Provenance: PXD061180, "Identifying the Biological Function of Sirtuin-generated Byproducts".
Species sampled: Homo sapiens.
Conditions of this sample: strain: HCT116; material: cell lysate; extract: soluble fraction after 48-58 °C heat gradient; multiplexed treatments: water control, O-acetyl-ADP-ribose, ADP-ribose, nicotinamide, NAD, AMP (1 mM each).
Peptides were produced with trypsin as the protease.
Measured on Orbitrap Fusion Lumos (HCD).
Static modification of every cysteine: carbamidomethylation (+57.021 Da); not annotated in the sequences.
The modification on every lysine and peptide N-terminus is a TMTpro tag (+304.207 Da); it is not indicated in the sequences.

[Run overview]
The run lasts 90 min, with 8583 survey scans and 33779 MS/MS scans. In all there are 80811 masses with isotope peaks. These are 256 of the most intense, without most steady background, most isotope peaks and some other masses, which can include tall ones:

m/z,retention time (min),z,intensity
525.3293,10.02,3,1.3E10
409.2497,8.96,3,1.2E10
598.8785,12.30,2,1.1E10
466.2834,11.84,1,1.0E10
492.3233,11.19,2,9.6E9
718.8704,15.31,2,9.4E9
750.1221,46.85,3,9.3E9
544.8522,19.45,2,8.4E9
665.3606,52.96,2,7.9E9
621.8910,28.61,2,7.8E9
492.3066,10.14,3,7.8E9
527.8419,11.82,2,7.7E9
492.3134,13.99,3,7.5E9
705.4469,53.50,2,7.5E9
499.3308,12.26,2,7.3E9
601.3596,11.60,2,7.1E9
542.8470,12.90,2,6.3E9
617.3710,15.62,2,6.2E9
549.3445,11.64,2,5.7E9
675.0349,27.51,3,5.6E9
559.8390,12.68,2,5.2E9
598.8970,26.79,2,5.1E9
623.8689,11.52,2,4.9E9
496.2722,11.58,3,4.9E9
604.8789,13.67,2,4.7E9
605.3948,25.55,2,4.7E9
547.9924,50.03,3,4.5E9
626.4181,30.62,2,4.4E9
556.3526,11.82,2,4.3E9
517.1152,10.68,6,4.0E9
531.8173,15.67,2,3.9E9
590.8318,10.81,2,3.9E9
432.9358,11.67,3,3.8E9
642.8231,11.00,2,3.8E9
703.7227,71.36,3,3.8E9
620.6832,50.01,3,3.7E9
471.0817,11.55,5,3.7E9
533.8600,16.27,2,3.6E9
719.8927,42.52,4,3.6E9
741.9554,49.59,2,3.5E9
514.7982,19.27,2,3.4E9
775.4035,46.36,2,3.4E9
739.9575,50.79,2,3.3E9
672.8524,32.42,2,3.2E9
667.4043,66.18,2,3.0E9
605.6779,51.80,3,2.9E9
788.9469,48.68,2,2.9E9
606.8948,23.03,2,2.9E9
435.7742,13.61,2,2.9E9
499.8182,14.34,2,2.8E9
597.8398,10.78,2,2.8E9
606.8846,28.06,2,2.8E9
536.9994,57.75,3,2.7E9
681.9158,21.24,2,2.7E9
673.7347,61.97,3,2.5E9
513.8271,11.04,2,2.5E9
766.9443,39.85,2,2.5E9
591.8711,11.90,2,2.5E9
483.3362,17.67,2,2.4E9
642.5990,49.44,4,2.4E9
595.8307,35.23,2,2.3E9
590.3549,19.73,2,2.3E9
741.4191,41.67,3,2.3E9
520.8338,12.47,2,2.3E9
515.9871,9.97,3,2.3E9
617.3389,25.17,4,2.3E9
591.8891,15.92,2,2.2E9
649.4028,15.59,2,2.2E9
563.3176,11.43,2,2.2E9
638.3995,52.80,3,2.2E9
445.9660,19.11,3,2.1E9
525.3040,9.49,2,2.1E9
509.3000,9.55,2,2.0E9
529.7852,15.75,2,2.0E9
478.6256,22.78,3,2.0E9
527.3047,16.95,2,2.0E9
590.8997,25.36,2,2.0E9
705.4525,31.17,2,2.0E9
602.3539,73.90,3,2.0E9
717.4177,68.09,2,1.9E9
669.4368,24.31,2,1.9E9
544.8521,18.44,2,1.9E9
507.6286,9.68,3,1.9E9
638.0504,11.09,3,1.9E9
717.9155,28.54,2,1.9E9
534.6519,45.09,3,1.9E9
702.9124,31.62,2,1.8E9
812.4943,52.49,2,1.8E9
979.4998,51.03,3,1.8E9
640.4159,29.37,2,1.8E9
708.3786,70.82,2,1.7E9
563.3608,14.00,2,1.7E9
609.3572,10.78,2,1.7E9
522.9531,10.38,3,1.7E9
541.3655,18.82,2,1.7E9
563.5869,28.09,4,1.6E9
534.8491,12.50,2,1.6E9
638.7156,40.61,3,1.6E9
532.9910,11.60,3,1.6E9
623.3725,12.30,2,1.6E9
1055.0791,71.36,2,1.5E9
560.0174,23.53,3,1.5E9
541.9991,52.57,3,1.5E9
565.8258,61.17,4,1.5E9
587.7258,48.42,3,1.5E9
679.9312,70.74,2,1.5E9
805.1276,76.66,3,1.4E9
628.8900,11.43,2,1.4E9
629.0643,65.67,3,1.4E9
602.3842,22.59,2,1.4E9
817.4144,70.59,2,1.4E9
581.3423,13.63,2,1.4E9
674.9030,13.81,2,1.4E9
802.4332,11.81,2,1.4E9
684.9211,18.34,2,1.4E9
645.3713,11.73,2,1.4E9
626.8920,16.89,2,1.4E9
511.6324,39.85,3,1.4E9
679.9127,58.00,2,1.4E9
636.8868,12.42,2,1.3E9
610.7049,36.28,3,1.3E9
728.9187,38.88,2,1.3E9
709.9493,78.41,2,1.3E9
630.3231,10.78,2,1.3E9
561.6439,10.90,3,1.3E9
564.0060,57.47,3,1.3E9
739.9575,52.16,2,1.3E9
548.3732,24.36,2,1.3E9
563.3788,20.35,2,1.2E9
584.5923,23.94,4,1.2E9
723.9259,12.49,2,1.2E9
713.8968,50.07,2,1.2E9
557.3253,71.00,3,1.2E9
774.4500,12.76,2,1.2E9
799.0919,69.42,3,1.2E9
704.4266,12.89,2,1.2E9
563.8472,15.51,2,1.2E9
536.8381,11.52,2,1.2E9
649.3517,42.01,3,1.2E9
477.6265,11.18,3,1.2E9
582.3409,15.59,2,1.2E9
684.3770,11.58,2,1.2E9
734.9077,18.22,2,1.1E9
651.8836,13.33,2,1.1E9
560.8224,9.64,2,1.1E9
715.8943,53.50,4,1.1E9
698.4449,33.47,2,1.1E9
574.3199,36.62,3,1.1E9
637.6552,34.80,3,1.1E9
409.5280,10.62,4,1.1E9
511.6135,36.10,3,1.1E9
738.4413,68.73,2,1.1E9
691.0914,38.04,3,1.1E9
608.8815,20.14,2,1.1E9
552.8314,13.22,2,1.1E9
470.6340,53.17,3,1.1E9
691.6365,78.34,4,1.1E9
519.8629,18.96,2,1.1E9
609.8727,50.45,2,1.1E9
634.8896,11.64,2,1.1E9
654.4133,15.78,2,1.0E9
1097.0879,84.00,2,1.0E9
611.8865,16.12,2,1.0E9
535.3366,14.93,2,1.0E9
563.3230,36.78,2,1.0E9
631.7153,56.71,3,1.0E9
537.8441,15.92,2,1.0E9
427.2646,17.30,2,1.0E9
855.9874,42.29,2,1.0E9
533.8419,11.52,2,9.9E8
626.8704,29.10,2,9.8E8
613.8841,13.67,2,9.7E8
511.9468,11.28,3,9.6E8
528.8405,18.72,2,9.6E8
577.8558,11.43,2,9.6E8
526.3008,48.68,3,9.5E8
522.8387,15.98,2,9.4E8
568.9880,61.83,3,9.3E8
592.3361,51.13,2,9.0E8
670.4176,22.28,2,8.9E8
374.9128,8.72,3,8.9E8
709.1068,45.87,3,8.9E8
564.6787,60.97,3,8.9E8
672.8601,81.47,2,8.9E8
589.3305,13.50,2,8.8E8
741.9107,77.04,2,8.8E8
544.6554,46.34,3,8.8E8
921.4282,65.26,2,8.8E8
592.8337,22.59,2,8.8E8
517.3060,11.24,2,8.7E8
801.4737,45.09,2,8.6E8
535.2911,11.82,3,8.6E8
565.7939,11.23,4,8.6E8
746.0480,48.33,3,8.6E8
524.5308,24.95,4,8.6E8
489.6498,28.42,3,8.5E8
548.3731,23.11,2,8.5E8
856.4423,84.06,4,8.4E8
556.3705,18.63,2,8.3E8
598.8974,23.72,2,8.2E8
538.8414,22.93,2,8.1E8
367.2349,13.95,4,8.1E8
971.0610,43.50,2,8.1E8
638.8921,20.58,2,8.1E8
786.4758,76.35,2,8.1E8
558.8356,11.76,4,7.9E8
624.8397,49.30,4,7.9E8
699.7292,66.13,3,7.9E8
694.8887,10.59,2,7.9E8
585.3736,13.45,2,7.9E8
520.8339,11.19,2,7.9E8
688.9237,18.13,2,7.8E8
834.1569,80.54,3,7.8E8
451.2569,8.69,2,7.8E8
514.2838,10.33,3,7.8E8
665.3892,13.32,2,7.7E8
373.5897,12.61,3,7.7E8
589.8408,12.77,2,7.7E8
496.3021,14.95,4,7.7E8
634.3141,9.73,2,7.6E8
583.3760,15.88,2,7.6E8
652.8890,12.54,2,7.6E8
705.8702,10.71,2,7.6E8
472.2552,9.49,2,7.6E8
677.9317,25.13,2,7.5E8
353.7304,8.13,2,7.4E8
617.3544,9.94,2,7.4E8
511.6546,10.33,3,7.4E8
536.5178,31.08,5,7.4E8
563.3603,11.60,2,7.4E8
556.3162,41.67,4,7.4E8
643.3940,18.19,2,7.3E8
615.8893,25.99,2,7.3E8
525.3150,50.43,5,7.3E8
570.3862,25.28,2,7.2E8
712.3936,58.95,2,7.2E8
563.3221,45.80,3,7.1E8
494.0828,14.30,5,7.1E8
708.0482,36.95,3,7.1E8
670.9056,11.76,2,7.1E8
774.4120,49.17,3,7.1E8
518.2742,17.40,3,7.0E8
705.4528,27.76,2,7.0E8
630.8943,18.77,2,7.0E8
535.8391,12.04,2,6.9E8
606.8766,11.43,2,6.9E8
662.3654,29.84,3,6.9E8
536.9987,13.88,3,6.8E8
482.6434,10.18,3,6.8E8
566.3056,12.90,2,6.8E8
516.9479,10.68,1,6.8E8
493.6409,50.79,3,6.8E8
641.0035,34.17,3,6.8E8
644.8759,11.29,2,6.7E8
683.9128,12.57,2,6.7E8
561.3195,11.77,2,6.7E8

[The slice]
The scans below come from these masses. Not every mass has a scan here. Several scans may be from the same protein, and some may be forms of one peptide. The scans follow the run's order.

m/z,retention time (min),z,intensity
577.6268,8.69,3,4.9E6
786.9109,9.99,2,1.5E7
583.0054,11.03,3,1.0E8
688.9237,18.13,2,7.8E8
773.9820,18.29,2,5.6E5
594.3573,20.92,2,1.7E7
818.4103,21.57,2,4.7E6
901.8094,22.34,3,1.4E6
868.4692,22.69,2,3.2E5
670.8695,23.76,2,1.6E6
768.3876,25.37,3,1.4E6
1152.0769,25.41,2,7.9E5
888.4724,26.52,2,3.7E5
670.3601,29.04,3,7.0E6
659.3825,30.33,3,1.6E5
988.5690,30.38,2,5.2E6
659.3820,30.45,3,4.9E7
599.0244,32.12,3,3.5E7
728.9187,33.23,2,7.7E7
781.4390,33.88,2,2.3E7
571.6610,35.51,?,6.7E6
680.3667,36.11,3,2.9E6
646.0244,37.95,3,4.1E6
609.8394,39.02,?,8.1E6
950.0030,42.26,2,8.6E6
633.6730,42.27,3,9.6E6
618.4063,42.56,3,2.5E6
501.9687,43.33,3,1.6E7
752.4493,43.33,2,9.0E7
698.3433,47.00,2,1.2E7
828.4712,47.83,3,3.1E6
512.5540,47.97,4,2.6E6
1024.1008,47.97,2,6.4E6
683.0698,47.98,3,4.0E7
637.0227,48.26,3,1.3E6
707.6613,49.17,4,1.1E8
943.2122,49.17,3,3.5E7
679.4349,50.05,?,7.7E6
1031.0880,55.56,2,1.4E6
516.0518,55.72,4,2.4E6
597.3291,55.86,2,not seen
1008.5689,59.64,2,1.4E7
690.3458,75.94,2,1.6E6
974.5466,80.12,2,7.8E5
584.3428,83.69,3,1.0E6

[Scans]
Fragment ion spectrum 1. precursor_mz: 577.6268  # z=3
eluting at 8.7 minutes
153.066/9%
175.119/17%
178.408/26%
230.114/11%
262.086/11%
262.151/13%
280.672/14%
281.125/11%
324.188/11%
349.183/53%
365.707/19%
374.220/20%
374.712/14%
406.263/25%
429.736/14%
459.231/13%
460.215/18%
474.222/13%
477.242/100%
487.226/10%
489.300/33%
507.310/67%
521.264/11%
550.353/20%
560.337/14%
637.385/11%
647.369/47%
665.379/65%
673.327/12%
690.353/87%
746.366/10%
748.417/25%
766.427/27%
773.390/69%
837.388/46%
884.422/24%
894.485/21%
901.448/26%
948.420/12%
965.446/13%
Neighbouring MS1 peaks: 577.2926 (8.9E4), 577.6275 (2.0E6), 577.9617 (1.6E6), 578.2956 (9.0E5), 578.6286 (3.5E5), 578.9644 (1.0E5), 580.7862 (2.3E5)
Call: TTASTQM(ox)NVQSSR
ID confidence: confident, 99%
Marked peaks:
- 175.119: y1
- 262.151: y2
- 349.183: y3
- 477.242: y4
- 690.353: y6
- 837.388: y7
- 965.446: y8
- 406.263: b1
- 507.310: b2
- 665.379: b4
- 766.427: b5
- 894.485: b6
- 459.231: y4-H2O
- 460.215: y4-NH3
- 673.327: y6-NH3
- 773.390: y7-CH4SO
- 901.448: y8-CH4SO
- 948.420: y8-NH3
- 474.222: y8-H2O^2
- 489.300: b2-H2O
- 560.337: b3-H2O
- 647.369: b4-H2O
- 748.417: b5-H2O
- 550.353: a3
- 637.385: a4
- 230.114: internal TQ
- 262.086: internal M(ox)N

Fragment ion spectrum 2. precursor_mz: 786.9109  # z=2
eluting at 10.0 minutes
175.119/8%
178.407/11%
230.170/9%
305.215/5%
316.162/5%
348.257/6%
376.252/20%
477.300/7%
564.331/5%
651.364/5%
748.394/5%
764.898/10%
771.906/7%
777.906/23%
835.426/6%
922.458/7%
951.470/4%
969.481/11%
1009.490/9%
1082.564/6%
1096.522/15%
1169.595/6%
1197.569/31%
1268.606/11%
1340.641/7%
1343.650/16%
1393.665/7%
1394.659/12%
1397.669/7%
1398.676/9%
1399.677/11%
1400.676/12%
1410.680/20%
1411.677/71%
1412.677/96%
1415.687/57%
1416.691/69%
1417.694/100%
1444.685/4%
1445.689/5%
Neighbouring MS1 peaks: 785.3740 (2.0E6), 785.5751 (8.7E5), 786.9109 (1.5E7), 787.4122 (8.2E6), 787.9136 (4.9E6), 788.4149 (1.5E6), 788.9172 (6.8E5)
Call: ATSSSSGSLSATGR
ID confidence: confident, 99%
Marked peaks:
- 175.119: y1
- 748.394: y8
- 835.426: y9
- 922.458: y10
- 1009.490: y11
- 1096.522: y12
- 1197.569: y13
- 376.252: b1
- 477.300: b2
- 564.331: b3
- 651.364: b4
- 969.481: b8
- 1082.564: b9
- 1169.595: b10
- 316.162: y3-NH3
- 951.470: b8-H2O
- 348.257: a1
- 777.906: parent-H2O^2
- 305.215: cleaved tag

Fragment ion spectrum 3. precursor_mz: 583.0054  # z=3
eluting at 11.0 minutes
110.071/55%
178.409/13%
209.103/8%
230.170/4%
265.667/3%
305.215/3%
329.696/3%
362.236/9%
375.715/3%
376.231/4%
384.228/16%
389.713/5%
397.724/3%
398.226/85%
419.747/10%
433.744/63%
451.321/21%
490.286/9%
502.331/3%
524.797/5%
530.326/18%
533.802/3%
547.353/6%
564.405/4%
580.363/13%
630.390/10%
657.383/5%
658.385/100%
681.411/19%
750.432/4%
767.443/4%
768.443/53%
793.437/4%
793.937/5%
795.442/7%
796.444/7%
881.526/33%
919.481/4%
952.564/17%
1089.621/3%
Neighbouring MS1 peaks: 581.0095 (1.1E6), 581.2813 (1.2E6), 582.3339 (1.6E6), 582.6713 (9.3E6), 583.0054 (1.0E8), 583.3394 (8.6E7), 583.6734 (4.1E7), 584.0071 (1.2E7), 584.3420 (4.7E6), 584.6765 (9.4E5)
Call: GPAQHAISTEK
ID confidence: confident, 99%
Marked peaks:
- 451.321: y1
- 580.363: y2
- 681.411: y3
- 768.443: y4
- 881.526: y5
- 952.564: y6
- 1089.621: y7
- 362.236: b1
- 530.326: b3
- 658.385: b4
- 795.442: b5
- 398.226: b5^2
- 433.744: b6^2
- 490.286: b7^2
- 533.802: b8^2
- 750.432: y4-H2O
- 389.713: b5-NH3^2
- 524.797: b8-H2O^2
- 502.331: a3
- 630.390: a4
- 209.103: internal HA
- 110.071: H immonium
- 305.215: cleaved tag
- 796.444: b5 iso1

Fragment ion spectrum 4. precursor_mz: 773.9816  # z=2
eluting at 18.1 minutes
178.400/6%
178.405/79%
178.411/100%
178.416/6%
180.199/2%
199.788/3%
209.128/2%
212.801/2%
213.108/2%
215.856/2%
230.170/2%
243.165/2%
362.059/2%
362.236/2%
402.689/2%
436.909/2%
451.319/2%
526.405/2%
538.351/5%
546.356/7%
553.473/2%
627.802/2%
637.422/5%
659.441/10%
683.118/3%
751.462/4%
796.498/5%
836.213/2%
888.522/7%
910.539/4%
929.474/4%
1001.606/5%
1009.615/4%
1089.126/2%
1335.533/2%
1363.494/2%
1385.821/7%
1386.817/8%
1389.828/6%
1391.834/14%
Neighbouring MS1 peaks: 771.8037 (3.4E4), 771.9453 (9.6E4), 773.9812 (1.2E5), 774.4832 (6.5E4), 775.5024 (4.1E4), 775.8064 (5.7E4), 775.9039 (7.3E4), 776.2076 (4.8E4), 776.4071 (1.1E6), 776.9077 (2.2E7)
Call: GALIHNVSK
ID confidence: confident, 99%
Marked peaks:
- 451.319: y1
- 538.351: y2
- 637.422: y3
- 751.462: y4
- 888.522: y5
- 1001.606: y6
- 362.236: b1
- 546.356: b3
- 659.441: b4
- 796.498: b5
- 910.539: b6
- 1009.615: b7

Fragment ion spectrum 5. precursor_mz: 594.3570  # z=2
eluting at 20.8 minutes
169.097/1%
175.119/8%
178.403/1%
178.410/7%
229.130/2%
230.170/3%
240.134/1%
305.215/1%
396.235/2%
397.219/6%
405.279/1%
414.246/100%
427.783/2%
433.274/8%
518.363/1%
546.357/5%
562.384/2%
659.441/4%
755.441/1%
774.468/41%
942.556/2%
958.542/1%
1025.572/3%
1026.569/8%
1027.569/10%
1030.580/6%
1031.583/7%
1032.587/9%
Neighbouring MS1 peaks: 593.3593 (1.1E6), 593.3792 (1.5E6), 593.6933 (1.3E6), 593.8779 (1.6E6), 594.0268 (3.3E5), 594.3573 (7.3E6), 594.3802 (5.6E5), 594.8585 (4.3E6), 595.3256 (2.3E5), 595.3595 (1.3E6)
Call: QILDPAAR
ID confidence: confident, 99%
Marked peaks:
- 175.119: y1
- 414.246: y4
- 755.441: y7
- 433.274: b1
- 546.357: b2
- 659.441: b3
- 774.468: b4
- 942.556: b6
- 229.130: y2-NH3
- 396.235: y4-H2O
- 397.219: y4-NH3
- 405.279: a1
- 518.363: a2
- 169.097: internal PA
- 240.134: internal PAA
- 305.215: cleaved tag

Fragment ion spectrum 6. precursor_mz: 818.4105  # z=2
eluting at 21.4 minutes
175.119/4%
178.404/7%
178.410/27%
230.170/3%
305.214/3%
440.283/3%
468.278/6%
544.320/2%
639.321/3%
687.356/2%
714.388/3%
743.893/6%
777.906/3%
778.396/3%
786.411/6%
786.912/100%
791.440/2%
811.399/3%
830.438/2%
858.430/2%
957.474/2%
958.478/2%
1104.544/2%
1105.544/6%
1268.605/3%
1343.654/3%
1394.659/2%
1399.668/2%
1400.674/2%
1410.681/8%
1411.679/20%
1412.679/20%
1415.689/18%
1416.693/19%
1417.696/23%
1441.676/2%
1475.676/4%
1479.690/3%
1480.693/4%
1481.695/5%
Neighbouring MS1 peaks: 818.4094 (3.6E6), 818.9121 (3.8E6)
Call: YFNEM(ox)SAQGLR
ID confidence: likely, 75%
Marked peaks:
- 175.119: y1
- 544.320: y5
- 468.278: b1
- 858.430: b4
- 714.388: y7-CH4SO
- 957.474: y9-CH4SO
- 1104.544: y10-CH4SO
- 440.283: a1
- 830.438: a4
- 786.411: parent-CH4SO^2
- 305.214: cleaved tag
- 958.478: y9-CH4SO iso1

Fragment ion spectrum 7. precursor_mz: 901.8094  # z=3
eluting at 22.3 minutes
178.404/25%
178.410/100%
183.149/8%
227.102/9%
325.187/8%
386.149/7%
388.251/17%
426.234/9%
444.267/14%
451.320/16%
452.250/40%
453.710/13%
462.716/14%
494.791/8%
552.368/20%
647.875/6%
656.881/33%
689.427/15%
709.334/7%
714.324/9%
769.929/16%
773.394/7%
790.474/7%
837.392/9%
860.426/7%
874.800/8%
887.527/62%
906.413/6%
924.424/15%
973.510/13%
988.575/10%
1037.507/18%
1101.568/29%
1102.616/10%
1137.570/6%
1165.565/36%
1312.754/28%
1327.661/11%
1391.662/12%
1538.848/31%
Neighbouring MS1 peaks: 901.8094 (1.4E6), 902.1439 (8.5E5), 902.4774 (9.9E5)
Call: M(ox)PCQSLQPEPINTPTHTK
ID confidence: confident, 99%
Marked peaks:
- 451.320: y1
- 552.368: y2
- 689.427: y3
- 790.474: y4
- 887.527: y5
- 444.267: y5^2
- 988.575: y6
- 494.791: y6^2
- 1102.616: y7
- 1312.754: y9
- 656.881: y9^2
- 1538.848: y11
- 769.929: y11^2
- 452.250: b1
- 709.334: b3
- 837.392: b4
- 924.424: b5
- 1037.507: b6
- 1165.565: b7
- 1391.662: b9
- 647.875: y9-H2O^2
- 773.394: b4-CH4SO
- 860.426: b5-CH4SO
- 906.413: b5-H2O
- 973.510: b6-CH4SO
- 1101.568: b7-CH4SO
- 1327.661: b9-CH4SO
- 1137.570: a7
- 227.102: internal PE
- 325.187: internal PIN
- 386.149: internal PCQ
- 426.234: internal SLQP
- 714.324: internal PCQSLQ

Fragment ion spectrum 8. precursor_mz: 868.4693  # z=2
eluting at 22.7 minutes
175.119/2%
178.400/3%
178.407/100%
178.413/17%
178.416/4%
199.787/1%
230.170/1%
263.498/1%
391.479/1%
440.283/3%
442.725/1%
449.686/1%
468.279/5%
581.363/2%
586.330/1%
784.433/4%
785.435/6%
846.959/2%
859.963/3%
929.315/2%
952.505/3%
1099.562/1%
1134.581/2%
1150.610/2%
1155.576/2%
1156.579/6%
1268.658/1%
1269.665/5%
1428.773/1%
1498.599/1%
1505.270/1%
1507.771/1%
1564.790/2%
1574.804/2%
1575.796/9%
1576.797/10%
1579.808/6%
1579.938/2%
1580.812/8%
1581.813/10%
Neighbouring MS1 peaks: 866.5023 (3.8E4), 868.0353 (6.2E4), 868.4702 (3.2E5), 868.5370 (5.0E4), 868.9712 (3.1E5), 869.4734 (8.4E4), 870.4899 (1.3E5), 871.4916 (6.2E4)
Call: YLGGQEPTPSNIR
ID confidence: likely, 80%
Marked peaks:
- 175.119: y1
- 586.330: y5
- 784.433: y7
- 1155.576: y11
- 1268.658: y12
- 468.279: b1
- 581.363: b2
- 952.505: b6
- 1150.610: b8
- 440.283: a1
- 859.963: parent-NH3^2

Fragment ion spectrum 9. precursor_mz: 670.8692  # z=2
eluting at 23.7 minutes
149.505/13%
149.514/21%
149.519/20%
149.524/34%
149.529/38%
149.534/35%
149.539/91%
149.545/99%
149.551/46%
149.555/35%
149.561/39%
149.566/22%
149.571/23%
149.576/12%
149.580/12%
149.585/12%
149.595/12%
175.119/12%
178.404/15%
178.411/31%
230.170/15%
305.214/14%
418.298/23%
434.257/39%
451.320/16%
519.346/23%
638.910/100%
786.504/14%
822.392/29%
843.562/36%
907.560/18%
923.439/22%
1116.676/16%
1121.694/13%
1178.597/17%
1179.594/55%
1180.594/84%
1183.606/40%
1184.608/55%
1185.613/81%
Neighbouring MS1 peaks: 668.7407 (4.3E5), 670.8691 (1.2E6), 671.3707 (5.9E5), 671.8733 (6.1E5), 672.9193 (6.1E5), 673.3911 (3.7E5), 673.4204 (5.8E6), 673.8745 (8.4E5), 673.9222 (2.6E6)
Call: LTPVAYGCR
ID confidence: probable, 90%
Marked peaks:
- 175.119: y1
- 822.392: y7
- 923.439: y8
- 418.298: b1
- 519.346: b2
- 786.504: b5
- 305.214: cleaved tag

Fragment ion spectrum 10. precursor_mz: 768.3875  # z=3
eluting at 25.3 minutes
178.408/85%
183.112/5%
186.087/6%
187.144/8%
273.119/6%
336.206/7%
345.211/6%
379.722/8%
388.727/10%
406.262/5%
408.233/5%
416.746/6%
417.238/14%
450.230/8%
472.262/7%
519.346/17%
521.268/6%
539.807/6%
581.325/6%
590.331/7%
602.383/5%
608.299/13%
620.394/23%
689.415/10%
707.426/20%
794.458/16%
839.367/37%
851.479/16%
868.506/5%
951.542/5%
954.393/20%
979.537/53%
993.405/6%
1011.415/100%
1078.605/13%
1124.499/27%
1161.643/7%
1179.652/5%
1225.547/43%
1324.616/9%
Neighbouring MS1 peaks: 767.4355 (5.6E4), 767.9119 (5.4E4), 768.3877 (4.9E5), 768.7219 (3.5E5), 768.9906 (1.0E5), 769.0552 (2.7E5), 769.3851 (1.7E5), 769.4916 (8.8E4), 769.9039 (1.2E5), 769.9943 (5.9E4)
Call: TLTSSGQVTLGDACSASTSR
ID confidence: confident, 99%
Marked peaks:
- 450.230: y4
- 521.268: y5
- 608.299: y6
- 839.367: y8
- 954.393: y9
- 1011.415: y10
- 1124.499: y11
- 1225.547: y12
- 1324.616: y13
- 406.262: b1
- 519.346: b2
- 620.394: b3
- 707.426: b4
- 794.458: b5
- 851.479: b6
- 979.537: b7
- 1078.605: b8
- 1179.652: b9
- 993.405: y10-H2O
- 602.383: b3-H2O
- 689.415: b4-H2O
- 1161.643: b9-H2O
- 951.542: a7
- 186.087: internal GQ
- 273.119: internal SGQ

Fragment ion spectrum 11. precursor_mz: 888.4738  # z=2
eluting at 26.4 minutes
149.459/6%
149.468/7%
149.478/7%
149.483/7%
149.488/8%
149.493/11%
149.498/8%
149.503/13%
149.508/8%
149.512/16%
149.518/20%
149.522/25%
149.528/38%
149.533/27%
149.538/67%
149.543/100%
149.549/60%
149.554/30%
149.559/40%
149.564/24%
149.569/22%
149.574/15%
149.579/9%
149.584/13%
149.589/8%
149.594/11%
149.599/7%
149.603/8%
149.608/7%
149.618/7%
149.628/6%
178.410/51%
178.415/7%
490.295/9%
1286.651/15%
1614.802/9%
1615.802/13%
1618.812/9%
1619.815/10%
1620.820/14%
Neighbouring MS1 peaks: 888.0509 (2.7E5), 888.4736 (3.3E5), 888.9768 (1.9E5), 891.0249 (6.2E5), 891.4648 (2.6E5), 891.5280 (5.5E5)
Call: GQPVCGLSLQAEGR
ID confidence: possible, 60%
Marked peaks:
- 1286.651: y12
- 490.295: b2

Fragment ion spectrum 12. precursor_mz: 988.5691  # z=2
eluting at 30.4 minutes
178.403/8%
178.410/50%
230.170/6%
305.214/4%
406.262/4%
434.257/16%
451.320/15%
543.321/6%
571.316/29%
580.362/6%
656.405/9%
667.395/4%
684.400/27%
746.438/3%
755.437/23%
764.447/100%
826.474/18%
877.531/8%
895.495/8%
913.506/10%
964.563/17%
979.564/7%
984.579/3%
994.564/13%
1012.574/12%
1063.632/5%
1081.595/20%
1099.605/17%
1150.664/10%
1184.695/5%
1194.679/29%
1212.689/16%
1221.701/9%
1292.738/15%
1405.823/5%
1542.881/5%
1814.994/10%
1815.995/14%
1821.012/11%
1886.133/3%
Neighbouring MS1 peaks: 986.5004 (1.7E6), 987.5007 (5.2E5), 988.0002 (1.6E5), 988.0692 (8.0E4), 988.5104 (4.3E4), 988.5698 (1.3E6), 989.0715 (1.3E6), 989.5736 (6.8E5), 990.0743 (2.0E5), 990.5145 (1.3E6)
Call: EHIAASVSIPSEK
ID confidence: confident, 99%
Marked peaks:
- 451.320: y1
- 580.362: y2
- 667.395: y3
- 764.447: y4
- 877.531: y5
- 964.563: y6
- 1063.632: y7
- 1150.664: y8
- 1221.701: y9
- 1292.738: y10
- 1405.823: y11
- 1542.881: y12
- 434.257: b1
- 571.316: b2
- 684.400: b3
- 755.437: b4
- 826.474: b5
- 913.506: b6
- 1012.574: b7
- 1099.605: b8
- 1212.689: b9
- 746.438: y4-H2O
- 895.495: b6-H2O
- 994.564: b7-H2O
- 1081.595: b8-H2O
- 1194.679: b9-H2O
- 406.262: a1
- 543.321: a2
- 656.405: a3
- 984.579: a7
- 1184.695: a9
- 979.564: parent-H2O^2
- 305.214: cleaved tag

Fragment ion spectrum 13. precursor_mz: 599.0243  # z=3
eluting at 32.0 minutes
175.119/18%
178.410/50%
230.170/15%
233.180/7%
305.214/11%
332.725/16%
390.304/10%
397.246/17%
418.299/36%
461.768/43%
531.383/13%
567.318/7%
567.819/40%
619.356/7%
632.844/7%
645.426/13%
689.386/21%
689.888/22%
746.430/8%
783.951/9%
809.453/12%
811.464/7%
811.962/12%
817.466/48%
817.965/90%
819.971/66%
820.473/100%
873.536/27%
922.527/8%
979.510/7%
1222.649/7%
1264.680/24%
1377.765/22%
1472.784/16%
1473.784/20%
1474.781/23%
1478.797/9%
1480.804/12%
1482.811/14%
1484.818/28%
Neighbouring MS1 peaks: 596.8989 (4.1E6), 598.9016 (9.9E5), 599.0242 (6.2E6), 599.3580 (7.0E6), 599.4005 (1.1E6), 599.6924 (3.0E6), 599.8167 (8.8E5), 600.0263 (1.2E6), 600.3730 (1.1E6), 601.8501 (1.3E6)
Call: unknown

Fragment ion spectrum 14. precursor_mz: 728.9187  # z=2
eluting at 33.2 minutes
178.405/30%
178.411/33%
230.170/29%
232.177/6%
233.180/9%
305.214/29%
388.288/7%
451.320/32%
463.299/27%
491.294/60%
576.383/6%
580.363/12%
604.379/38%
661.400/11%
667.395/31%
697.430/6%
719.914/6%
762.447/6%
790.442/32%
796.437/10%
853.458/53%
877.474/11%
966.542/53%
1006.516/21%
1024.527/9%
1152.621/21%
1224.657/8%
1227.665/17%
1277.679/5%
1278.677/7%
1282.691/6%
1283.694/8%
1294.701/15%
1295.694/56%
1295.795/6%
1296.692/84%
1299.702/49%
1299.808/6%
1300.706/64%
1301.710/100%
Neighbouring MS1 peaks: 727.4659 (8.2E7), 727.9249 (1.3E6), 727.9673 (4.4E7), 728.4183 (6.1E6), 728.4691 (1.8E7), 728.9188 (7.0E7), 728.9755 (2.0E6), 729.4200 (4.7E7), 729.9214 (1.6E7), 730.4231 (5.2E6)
Call: WLGESEK
ID confidence: confident, 99%
Marked peaks:
- 451.320: y1
- 580.363: y2
- 667.395: y3
- 796.437: y4
- 853.458: y5
- 966.542: y6
- 491.294: b1
- 604.379: b2
- 661.400: b3
- 790.442: b4
- 877.474: b5
- 1006.516: b6
- 463.299: a1
- 576.383: a2
- 762.447: a4
- 719.914: parent-H2O^2
- 305.214: cleaved tag

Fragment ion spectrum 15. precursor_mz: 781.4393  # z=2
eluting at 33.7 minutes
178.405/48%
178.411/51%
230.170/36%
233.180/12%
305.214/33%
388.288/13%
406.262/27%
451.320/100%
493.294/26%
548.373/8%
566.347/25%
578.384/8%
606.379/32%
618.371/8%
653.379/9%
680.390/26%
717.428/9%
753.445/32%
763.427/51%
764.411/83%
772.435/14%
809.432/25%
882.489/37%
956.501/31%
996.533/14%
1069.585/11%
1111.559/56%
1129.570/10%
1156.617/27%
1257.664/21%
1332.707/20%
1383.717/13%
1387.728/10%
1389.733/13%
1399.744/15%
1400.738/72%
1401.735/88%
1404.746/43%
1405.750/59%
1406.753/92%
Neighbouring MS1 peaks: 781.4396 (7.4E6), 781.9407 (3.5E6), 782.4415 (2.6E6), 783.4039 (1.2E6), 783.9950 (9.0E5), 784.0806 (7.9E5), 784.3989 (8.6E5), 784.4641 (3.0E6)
Call: TSLFENDK
ID confidence: confident, 99%
Marked peaks:
- 451.320: y1
- 566.347: y2
- 680.390: y3
- 809.432: y4
- 956.501: y5
- 1069.585: y6
- 1156.617: y7
- 406.262: b1
- 493.294: b2
- 606.379: b3
- 753.445: b4
- 882.489: b5
- 996.533: b6
- 1111.559: b7
- 578.384: a3
- 772.435: parent-H2O^2
- 305.214: cleaved tag

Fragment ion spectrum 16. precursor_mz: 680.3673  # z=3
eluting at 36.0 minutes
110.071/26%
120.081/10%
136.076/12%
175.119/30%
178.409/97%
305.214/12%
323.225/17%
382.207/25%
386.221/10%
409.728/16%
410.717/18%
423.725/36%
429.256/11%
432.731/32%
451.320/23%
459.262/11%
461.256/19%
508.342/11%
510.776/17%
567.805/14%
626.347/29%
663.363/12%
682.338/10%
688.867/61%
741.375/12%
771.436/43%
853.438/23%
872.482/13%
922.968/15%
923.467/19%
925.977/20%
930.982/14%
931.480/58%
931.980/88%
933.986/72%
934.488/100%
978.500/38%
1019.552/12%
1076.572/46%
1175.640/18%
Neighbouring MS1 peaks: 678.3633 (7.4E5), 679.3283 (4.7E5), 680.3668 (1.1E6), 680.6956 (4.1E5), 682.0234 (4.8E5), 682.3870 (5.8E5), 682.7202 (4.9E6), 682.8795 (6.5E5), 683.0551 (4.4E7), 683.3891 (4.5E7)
Call: YASHTVGFTPPTSLTR
ID confidence: confident, 99%
Marked peaks:
- 175.119: y1
- 771.436: y7
- 386.221: y7^2
- 872.482: y8
- 1019.552: y9
- 1076.572: y10
- 1175.640: y11
- 626.347: b3
- 382.207: b4^2
- 432.731: b5^2
- 510.776: b7^2
- 423.725: b5-H2O^2
- 110.071: H immonium
- 120.081: F immonium
- 136.076: Y immonium
- 305.214: cleaved tag

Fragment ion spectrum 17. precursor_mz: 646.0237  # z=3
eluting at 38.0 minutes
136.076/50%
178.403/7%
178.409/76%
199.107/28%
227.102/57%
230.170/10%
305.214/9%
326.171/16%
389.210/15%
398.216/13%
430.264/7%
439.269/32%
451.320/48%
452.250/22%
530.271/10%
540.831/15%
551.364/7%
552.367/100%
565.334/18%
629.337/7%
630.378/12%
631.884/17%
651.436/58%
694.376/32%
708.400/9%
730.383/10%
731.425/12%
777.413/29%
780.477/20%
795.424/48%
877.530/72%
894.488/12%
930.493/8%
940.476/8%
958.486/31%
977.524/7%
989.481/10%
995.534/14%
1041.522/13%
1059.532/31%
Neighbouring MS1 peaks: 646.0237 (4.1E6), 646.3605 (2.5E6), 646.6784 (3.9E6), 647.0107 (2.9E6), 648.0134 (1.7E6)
Call: M(ox)LETYTPEVTK
ID confidence: confident, 99%
Marked peaks:
- 451.320: y1
- 552.367: y2
- 651.436: y3
- 780.477: y4
- 877.530: y5
- 439.269: y5^2
- 452.250: b1
- 565.334: b2
- 694.376: b3
- 795.424: b4
- 958.486: b5
- 1059.532: b6
- 430.264: y5-H2O^2
- 630.378: b3-CH4SO
- 731.425: b4-CH4SO
- 777.413: b4-H2O
- 894.488: b5-CH4SO
- 940.476: b5-H2O
- 995.534: b6-CH4SO
- 1041.522: b6-H2O
- 930.493: a5
- 199.107: internal TP
- 227.102: internal PE
- 326.171: internal PEV
- 136.076: Y immonium
- 305.214: cleaved tag

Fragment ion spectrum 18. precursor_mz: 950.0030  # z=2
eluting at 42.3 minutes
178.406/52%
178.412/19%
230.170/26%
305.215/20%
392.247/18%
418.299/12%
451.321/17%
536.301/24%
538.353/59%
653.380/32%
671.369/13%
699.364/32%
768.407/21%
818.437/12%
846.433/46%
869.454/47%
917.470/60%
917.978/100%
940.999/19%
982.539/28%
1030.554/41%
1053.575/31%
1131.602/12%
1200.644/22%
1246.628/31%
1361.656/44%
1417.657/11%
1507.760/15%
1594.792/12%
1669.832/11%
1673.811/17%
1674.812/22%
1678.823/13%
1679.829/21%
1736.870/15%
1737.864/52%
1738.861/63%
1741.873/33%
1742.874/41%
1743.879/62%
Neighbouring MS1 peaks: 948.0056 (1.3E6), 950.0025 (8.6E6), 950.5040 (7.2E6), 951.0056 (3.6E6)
Call: SGSYFALTDDSK
ID confidence: confident, 99%
Marked peaks:
- 451.321: y1
- 538.353: y2
- 653.380: y3
- 768.407: y4
- 869.454: y5
- 982.539: y6
- 1053.575: y7
- 1200.644: y8
- 1507.760: y11
- 392.247: b1
- 536.301: b3
- 699.364: b4
- 846.433: b5
- 917.470: b6
- 1030.554: b7
- 1131.602: b8
- 1246.628: b9
- 1361.656: b10
- 671.369: a4
- 818.437: a5
- 940.999: parent-H2O^2
- 305.215: cleaved tag

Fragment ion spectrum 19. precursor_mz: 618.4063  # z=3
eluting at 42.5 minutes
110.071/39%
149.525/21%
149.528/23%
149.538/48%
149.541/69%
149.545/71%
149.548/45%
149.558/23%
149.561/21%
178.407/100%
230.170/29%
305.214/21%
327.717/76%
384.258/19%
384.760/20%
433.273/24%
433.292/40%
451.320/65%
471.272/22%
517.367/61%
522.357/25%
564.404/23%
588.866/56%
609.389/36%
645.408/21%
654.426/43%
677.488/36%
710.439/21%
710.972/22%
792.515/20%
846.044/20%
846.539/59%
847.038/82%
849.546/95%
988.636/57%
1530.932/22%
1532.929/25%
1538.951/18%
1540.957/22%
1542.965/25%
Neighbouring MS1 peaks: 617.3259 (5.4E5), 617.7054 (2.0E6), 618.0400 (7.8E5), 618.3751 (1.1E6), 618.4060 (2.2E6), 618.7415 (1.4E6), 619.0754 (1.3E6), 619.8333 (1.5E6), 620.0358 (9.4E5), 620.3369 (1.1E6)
Call: QKPVDLLK
ID confidence: confident, 99%
Marked peaks:
- 451.320: y1
- 564.404: y2
- 677.488: y3
- 792.515: y4
- 988.636: y6
- 710.972: y7^2
- 433.273: b1
- 433.292: b2^2
- 588.866: b5^2
- 645.408: b6^2
- 305.214: cleaved tag

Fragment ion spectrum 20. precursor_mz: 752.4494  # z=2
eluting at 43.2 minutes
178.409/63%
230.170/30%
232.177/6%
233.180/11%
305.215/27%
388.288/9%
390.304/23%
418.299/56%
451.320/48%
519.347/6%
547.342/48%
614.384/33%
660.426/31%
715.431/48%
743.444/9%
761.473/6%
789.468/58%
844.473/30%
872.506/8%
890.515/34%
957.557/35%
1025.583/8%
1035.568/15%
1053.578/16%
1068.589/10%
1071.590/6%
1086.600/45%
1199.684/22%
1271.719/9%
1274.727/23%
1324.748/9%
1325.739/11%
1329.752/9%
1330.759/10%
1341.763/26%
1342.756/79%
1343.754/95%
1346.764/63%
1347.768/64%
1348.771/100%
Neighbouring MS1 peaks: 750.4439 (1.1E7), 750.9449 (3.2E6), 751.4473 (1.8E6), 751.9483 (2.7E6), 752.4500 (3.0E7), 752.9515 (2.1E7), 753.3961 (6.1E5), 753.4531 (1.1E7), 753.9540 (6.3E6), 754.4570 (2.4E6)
Call: IELETYK
ID confidence: confident, 99%
Marked peaks:
- 451.320: y1
- 614.384: y2
- 715.431: y3
- 844.473: y4
- 957.557: y5
- 1086.600: y6
- 418.299: b1
- 547.342: b2
- 660.426: b3
- 789.468: b4
- 890.515: b5
- 1053.578: b6
- 1068.589: y6-H2O
- 872.506: b5-H2O
- 1035.568: b6-H2O
- 390.304: a1
- 519.347: a2
- 761.473: a4
- 1025.583: a6
- 743.444: parent-H2O^2
- 305.215: cleaved tag

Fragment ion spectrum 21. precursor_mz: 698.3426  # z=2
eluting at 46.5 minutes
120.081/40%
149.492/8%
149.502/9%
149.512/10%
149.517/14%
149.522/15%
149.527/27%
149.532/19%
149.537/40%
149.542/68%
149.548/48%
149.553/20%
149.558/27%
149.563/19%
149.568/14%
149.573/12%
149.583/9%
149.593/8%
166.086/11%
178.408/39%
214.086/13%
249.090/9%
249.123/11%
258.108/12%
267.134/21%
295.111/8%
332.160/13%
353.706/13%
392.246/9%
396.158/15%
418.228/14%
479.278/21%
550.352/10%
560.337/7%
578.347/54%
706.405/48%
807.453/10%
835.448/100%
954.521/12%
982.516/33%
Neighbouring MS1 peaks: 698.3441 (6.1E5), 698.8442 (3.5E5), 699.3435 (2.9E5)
Call: SSVQEFM(ox)TF
ID confidence: confident, 99%
Marked peaks:
- 166.086: y1
- 267.134: y2
- 392.246: b1
- 479.278: b2
- 578.347: b3
- 706.405: b4
- 835.448: b5
- 982.516: b6
- 249.123: y2-H2O
- 396.158: y3-H2O
- 560.337: b3-H2O
- 550.352: a3
- 807.453: a5
- 954.521: a6
- 249.090: internal M(ox)T
- 258.108: internal QE
- 295.111: internal FM(ox)
- 120.081: F immonium

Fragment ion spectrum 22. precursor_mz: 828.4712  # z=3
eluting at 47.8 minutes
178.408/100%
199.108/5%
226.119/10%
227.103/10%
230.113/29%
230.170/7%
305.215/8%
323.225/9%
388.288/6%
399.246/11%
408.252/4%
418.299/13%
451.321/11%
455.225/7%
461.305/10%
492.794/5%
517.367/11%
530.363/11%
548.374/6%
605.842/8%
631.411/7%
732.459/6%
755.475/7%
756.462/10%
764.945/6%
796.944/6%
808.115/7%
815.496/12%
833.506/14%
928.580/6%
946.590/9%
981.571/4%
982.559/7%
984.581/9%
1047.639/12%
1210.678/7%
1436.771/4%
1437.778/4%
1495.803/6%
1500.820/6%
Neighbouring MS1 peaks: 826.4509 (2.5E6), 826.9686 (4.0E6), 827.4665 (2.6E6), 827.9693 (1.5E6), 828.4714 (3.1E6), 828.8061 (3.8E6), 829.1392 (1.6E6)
Call: LVNTTITPEPEPKPQPN
ID confidence: confident, 99%
Marked peaks:
- 230.113: y2
- 455.225: y4
- 984.581: y6
- 492.794: y6^2
- 1210.678: y8
- 605.842: y8^2
- 1436.771: y10
- 418.299: b1
- 517.367: b2
- 631.411: b3
- 732.459: b4
- 833.506: b5
- 946.590: b6
- 1047.639: b7
- 815.496: b5-H2O
- 928.580: b6-H2O
- 755.475: internal PKPQ
- 756.462: internal PEPK
- 981.571: internal PEPKPQ
- 982.559: internal PEPEPK
- 305.215: cleaved tag
- 1437.778: y10 iso1

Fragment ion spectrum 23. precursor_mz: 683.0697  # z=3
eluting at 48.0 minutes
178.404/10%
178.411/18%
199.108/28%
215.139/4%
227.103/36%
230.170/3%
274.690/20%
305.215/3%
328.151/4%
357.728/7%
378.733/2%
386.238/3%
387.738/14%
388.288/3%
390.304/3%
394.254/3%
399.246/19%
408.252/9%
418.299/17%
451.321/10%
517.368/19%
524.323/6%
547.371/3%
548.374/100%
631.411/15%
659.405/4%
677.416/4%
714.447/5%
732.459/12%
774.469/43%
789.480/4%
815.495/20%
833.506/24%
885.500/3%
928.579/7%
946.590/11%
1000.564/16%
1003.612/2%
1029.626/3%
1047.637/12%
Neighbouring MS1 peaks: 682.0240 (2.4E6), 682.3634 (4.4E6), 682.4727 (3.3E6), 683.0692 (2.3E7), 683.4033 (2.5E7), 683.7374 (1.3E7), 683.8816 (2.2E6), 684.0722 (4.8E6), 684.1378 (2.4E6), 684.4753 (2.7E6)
Compared with scan 22, the neutral mass is about 436.20 Da lighter. Recurring here: scan 22's b1, b2, b3, b4, b5, b6 and b7. Shifted by that mass, divided by the ion's charge: scan 22's y6 to 548.374 (y2 here), y6^2 to 274.690 (y2^2 here), y8 to 774.469 (y4 here), y8^2 to 387.738 (y4^2 here), y10 to 1000.564 (y6 here).
Call: LVNTTITPEPEPK
ID confidence: confident, 99%
Marked peaks:
- 451.321: y1
- 548.374: y2
- 274.690: y2^2
- 677.416: y3
- 774.469: y4
- 387.738: y4^2
- 1000.564: y6
- 418.299: b1
- 517.368: b2
- 631.411: b3
- 732.459: b4
- 833.506: b5
- 946.590: b6
- 1047.637: b7
- 659.405: y3-H2O
- 378.733: y4-H2O^2
- 885.500: y5-H2O
- 714.447: b4-H2O
- 815.495: b5-H2O
- 928.579: b6-H2O
- 1029.626: b7-H2O
- 390.304: a1
- 199.108: internal TP
- 215.139: internal TI
- 227.103: internal PE
- 328.151: internal TPE
- 305.215: cleaved tag

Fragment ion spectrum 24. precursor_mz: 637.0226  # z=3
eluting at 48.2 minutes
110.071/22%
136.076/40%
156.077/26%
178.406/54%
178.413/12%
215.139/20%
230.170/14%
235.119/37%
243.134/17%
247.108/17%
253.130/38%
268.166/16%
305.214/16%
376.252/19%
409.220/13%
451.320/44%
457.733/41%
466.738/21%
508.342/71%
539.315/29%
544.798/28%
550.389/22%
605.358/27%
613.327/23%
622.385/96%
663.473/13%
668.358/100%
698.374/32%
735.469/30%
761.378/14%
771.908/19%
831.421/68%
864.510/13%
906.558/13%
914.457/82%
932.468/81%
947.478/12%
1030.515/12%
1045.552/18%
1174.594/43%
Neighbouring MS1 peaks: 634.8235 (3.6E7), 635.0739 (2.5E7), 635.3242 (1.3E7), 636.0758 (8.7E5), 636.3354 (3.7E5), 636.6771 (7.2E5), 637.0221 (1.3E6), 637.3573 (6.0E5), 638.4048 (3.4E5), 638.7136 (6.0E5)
Call: AYEYTLEINGK
ID confidence: confident, 99%
Marked peaks:
- 451.320: y1
- 508.342: y2
- 622.385: y3
- 735.469: y4
- 864.510: y5
- 376.252: b1
- 539.315: b2
- 668.358: b3
- 831.421: b4
- 932.468: b5
- 1045.552: b6
- 1174.594: b7
- 605.358: y3-NH3
- 914.457: b5-H2O
- 215.139: internal TL
- 243.134: internal LE
- 136.076: Y immonium
- 305.214: cleaved tag

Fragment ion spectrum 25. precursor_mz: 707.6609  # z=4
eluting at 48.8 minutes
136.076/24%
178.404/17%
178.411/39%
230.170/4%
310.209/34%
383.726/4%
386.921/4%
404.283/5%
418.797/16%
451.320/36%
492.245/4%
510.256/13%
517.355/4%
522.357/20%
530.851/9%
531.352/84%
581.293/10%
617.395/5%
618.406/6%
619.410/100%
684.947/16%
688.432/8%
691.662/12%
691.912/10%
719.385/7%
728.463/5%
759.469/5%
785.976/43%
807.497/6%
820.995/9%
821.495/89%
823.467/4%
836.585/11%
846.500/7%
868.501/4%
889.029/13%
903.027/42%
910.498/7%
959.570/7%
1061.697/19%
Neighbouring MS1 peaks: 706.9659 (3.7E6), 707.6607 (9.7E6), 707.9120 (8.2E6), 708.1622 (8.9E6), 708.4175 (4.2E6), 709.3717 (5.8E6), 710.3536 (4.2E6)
Call: VKPQPPLSDAYLSGM(ox)PAK
ID confidence: confident, 99%
Marked peaks:
- 451.320: y1
- 522.357: y2
- 619.410: y3
- 310.209: y3^2
- 383.726: y4^2
- 823.467: y5
- 910.498: y6
- 404.283: b1
- 836.585: b2
- 418.797: b2^2
- 1061.697: b4
- 531.352: b4^2
- 684.947: b7^2
- 728.463: b8^2
- 785.976: b9^2
- 821.495: b10^2
- 903.027: b11^2
- 959.570: b12^2
- 759.469: y5-CH4SO
- 846.500: y6-CH4SO
- 691.662: parent-CH4SO^4
- 510.256: internal PPLSD
- 581.293: internal PPLSDA
- 136.076: Y immonium
- 691.912: parent-CH4SO^4 iso1

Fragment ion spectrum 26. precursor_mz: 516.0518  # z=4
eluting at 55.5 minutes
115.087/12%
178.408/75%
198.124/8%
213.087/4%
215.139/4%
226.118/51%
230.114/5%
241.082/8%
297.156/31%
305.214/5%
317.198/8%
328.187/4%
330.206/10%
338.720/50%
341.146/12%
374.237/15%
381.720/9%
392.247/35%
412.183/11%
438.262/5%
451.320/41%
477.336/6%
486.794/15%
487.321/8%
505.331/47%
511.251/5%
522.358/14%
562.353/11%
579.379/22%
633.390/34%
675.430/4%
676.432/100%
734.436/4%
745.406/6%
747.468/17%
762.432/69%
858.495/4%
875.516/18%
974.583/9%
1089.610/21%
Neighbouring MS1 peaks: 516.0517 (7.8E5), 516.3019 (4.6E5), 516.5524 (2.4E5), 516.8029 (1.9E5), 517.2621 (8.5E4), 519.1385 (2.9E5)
Call: SLQELVDPQAPQK
ID confidence: confident, 98%
Marked peaks:
- 451.320: y1
- 579.379: y2
- 676.432: y3
- 338.720: y3^2
- 747.468: y4
- 374.237: y4^2
- 486.794: y6^2
- 392.247: b1
- 505.331: b2
- 633.390: b3
- 762.432: b4
- 875.516: b5
- 974.583: b6
- 1089.610: b7
- 562.353: y2-NH3
- 330.206: y3-NH3^2
- 487.321: b2-H2O
- 745.406: b4-NH3
- 858.495: b5-NH3
- 477.336: a2
- 734.436: a4
- 198.124: internal PQ-CO
- 213.087: internal DP
- 226.118: internal PQ
- 297.156: internal PQA
- 328.187: internal LVD
- 341.146: internal DPQ
- 412.183: internal DPQA
- 305.214: cleaved tag

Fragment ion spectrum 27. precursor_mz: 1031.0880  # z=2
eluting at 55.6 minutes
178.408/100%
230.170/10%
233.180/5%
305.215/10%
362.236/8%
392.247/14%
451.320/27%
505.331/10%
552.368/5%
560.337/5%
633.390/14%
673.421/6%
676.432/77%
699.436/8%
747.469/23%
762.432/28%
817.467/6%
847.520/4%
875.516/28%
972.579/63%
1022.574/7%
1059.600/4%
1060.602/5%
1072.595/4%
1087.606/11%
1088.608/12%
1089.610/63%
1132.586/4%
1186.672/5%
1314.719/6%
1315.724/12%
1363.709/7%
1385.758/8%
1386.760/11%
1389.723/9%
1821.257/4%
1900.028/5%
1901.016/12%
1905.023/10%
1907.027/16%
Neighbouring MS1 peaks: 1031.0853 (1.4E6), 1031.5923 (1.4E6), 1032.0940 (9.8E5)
The same neutral mass as scan 26, at another charge and at about the same time. The peaks in common include scan 26's b2, b3, b4, b5, b7, y1, y3 and y4.
Call: SLQELVDPQAPQK
ID confidence: probable, 90%
Marked peaks:
- 451.320: y1
- 676.432: y3
- 747.469: y4
- 972.579: y6
- 1087.606: y7
- 392.247: b1
- 505.331: b2
- 633.390: b3
- 762.432: b4
- 875.516: b5
- 1089.610: b7
- 1186.672: b8
- 1314.719: b9
- 1385.758: b10
- 847.520: a5
- 1022.574: parent-NH3^2
- 305.215: cleaved tag
- 1088.608: y7 iso1
- 1386.760: b10 iso1

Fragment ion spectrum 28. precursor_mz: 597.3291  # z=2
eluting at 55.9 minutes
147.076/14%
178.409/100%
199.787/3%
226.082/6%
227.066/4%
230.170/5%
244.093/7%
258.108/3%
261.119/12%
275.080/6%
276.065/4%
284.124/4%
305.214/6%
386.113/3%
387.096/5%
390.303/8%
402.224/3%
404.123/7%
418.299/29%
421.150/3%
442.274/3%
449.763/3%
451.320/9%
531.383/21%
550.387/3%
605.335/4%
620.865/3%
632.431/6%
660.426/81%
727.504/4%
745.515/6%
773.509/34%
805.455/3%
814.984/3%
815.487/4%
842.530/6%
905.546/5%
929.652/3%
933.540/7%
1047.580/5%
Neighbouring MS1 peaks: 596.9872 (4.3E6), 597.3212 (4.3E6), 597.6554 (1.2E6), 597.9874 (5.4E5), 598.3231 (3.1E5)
Call: LLELCNQ
ID confidence: confident, 99%
Marked peaks:
- 147.076: y1
- 261.119: y2
- 421.150: y3
- 418.299: b1
- 531.383: b2
- 660.426: b3
- 773.509: b4
- 933.540: b5
- 1047.580: b6
- 244.093: y2-NH3
- 404.123: y3-NH3
- 390.303: a1
- 632.431: a3
- 745.515: a4
- 905.546: a5
- 275.080: internal CN
- 305.214: cleaved tag

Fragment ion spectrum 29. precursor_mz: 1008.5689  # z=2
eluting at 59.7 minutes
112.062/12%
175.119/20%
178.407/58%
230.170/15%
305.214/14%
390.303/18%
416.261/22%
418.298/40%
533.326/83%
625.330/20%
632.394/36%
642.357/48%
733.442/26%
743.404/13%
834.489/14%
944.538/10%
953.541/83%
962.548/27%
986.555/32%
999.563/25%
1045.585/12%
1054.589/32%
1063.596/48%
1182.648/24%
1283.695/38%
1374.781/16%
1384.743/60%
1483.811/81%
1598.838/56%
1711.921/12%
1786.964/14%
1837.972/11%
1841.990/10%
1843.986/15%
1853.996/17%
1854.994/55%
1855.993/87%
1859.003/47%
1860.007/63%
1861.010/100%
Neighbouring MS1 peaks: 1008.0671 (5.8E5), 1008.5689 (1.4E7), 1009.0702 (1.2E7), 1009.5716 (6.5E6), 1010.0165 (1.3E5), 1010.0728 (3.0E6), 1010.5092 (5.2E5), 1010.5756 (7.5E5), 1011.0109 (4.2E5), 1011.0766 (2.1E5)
Call: LDVTTQTPLTPEQLR
ID confidence: confident, 99%
Marked peaks:
- 175.119: y1
- 416.261: y3
- 642.357: y5
- 743.404: y6
- 953.541: y8
- 1054.589: y9
- 1182.648: y10
- 1283.695: y11
- 1384.743: y12
- 1483.811: y13
- 1598.838: y14
- 418.298: b1
- 533.326: b2
- 632.394: b3
- 733.442: b4
- 834.489: b5
- 962.548: b6
- 1063.596: b7
- 1374.781: b10
- 625.330: y5-NH3
- 944.538: b6-H2O
- 1045.585: b7-H2O
- 1711.921: b13-NH3
- 390.303: a1
- 999.563: parent-H2O^2
- 305.214: cleaved tag

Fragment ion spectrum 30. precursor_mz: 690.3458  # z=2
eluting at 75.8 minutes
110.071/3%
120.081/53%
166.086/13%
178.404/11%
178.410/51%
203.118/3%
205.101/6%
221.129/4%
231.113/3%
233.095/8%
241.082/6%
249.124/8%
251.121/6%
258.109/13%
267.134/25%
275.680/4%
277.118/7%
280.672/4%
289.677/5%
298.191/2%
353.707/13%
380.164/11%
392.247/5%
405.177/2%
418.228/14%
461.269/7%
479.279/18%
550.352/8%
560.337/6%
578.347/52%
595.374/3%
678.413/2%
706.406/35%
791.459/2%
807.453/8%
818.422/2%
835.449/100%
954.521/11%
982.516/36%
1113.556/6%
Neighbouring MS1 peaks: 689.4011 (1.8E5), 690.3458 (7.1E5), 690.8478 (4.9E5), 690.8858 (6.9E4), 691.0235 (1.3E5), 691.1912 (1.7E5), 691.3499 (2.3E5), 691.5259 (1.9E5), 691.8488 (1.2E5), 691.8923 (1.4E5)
Relative to scan 21, this peptide measures about 15.99 Da lighter. Shared peaks include that scan's b1, b2, b3, b4, b5, b6, y1 and y2.
Call: SSVQEFMTF
ID confidence: confident, 99%
Marked peaks:
- 166.086: y1
- 267.134: y2
- 392.247: b1
- 479.279: b2
- 578.347: b3
- 706.406: b4
- 835.449: b5
- 982.516: b6
- 1113.556: b7
- 249.124: y2-H2O
- 380.164: y3-H2O
- 461.269: b2-H2O
- 560.337: b3-H2O
- 818.422: b5-NH3
- 550.352: a3
- 678.413: a4
- 807.453: a5
- 954.521: a6
- 205.101: internal MT-CO
- 233.095: internal MT
- 258.109: internal QE
- 277.118: internal EF
- 405.177: internal QEF
- 120.081: F immonium

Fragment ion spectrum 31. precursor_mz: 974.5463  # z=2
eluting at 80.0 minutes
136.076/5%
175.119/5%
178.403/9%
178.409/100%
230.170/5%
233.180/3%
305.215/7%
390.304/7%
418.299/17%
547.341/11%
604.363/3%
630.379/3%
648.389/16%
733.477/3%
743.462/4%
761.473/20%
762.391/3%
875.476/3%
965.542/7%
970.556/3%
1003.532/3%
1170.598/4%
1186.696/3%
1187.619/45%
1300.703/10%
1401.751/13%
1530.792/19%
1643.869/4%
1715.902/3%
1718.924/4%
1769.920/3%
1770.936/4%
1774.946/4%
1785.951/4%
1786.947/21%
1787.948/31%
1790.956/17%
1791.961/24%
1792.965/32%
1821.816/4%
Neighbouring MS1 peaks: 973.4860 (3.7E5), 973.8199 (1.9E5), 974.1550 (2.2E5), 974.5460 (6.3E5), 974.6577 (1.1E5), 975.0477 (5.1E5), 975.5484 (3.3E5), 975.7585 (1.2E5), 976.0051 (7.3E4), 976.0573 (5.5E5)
Call: LETLPSQLGLCSGLR
ID confidence: confident, 99%
Marked peaks:
- 175.119: y1
- 762.391: y7
- 875.476: y8
- 1003.532: y9
- 1187.619: y11
- 1300.703: y12
- 1401.751: y13
- 1530.792: y14
- 418.299: b1
- 547.341: b2
- 648.389: b3
- 761.473: b4
- 1186.696: b8
- 1170.598: y11-NH3
- 630.379: b3-H2O
- 743.462: b4-H2O
- 1643.869: b13-NH3
- 390.304: a1
- 733.477: a4
- 965.542: parent-H2O^2
- 305.215: cleaved tag

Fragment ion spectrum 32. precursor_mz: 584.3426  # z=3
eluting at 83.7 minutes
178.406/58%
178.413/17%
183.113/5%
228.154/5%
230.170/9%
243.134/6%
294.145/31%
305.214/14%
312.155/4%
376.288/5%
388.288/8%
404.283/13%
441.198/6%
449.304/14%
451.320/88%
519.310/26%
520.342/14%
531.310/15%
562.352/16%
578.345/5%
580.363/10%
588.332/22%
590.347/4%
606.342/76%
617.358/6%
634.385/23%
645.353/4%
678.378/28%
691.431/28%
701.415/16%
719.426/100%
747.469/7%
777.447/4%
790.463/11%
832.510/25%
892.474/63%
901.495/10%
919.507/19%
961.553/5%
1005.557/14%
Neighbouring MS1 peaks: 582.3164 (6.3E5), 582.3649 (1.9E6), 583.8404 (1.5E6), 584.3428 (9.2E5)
Call: VDSLLEN(-nh3)LEK
ID confidence: likely, 75%
Marked peaks:
- 451.320: y1
- 580.363: y2
- 790.463: y4
- 919.507: y5
- 404.283: b1
- 519.310: b2
- 606.342: b3
- 719.426: b4
- 832.510: b5
- 961.553: b6
- 562.352: y2-H2O
- 901.495: y5-H2O
- 588.332: b3-H2O
- 701.415: b4-H2O
- 376.288: a1
- 691.431: a4
- 243.134: internal LE
- 305.214: cleaved tag

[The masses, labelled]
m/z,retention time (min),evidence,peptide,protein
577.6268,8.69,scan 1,TTASTQM(ox)NVQSSR,KIF21A (or a close relative)
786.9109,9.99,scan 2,ATSSSSGSLSATGR,LMNB2
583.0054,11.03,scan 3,GPAQHAISTEK,PHPT1
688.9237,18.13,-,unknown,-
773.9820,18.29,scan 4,GALIHNVSK,PLCG2
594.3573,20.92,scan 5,QILDPAAR,MKI67
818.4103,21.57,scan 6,YFNEM(ox)SAQGLR (uncertain),"CCDC6, if the peptide is right"
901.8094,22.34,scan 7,M(ox)PCQSLQPEPINTPTHTK,MKI67
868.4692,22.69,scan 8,YLGGQEPTPSNIR (uncertain),"BAG6, if the peptide is right"
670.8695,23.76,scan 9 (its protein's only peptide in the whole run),LTPVAYGCR,PFKFB3 (rests on one peptide)
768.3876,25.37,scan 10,TLTSSGQVTLGDACSASTSR,KIF21A
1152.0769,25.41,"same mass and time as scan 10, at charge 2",TLTSSGQVTLGDACSASTSR,KIF21A
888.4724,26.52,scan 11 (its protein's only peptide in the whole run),GQPVCGLSLQAEGR (uncertain),"PPOX, if the peptide is right (rests on one peptide)"
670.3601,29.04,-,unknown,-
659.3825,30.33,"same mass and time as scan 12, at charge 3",EHIAASVSIPSEK,BAG6
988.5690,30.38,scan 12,EHIAASVSIPSEK,BAG6
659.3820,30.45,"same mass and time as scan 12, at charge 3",EHIAASVSIPSEK,BAG6
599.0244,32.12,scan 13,unknown,-
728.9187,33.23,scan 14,WLGESEK,VPS4B (or a close relative)
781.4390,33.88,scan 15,TSLFENDK,LUZP1
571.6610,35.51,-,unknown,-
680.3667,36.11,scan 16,YASHTVGFTPPTSLTR,CCDC6
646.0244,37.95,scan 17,M(ox)LETYTPEVTK,XPO7
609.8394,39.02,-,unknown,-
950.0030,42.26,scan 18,SGSYFALTDDSK,WDR4
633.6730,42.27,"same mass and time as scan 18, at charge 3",SGSYFALTDDSK,WDR4
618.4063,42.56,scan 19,QKPVDLLK,PLCG2
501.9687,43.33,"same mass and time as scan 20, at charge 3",IELETYK,CCDC6
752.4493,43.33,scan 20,IELETYK,CCDC6
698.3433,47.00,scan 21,SSVQEFM(ox)TF,YKT6
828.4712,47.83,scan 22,LVNTTITPEPEPKPQPN,LUZP1
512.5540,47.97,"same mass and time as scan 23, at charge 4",LVNTTITPEPEPK,LUZP1
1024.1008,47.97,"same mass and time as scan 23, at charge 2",LVNTTITPEPEPK,LUZP1
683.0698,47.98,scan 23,LVNTTITPEPEPK,LUZP1
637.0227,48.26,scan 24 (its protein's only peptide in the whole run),AYEYTLEINGK,FAIM (rests on one peptide)
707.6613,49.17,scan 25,VKPQPPLSDAYLSGM(ox)PAK,BAG6
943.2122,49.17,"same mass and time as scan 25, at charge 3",VKPQPPLSDAYLSGM(ox)PAK,BAG6
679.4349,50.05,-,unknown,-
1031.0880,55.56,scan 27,SLQELVDPQAPQK,WDR4
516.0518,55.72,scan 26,SLQELVDPQAPQK,WDR4
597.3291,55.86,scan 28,LLELCNQ,BAG6
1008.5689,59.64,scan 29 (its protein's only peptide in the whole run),LDVTTQTPLTPEQLR,AARS2 (rests on one peptide)
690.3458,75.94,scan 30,SSVQEFMTF,YKT6
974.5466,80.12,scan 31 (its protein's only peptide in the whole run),LETLPSQLGLCSGLR,LRRC8E (rests on one peptide)
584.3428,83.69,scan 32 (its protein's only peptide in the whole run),VDSLLEN(-nh3)LEK (uncertain),"HNRNPCL1 (or a close relative), if the peptide is right (rests on one peptide)"

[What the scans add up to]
- Scans 1 and 10: 2 peptides of Kinesin-like protein KIF21A (KIF21A, Q7Z4S6). These scans cover residues 213-225 and 1424-1443 of its 1674 residues. 1 of the peptides could also come from a close relative.
- Scans 4 and 19: 2 peptides of 1-phosphatidylinositol 4,5-bisphosphate phosphodiesterase gamma-2 (PLCG2, P16885). These scans cover residues 793-801 and 969-976 of its 1265 residues.
- Scans 5 and 7: 2 peptides of Proliferation marker protein Ki-67 (MKI67, P46013). These scans cover residues 1005-1022 and 1074-1081 of its 3256 residues.
- Scans 12, 25 and 28: 3 peptides of Large proline-rich protein BAG6 (BAG6, P46379). These scans cover residues 44-56, 865-871 and 1032-1049 of its 1132 residues. Scan 8 may belong here too.
- Scans 15, 22 and 23: 3 peptides of Leucine zipper protein 1 (LUZP1, Q86V48). These scans cover residues 673-689 and 702-709 of its 1076 residues.
- Scans 16 and 20: 2 peptides of Coiled-coil domain-containing protein 6 (CCDC6, Q16204). These scans cover residues 75-81 and 372-387 of its 474 residues. Scan 6 may belong here too.
- Scans 18, 26 and 27: 2 peptides of tRNA (guanine-N(7)-)-methyltransferase non-catalytic subunit WDR4 (WDR4, P57081). These scans cover residues 72-83 and 231-243 of its 412 residues.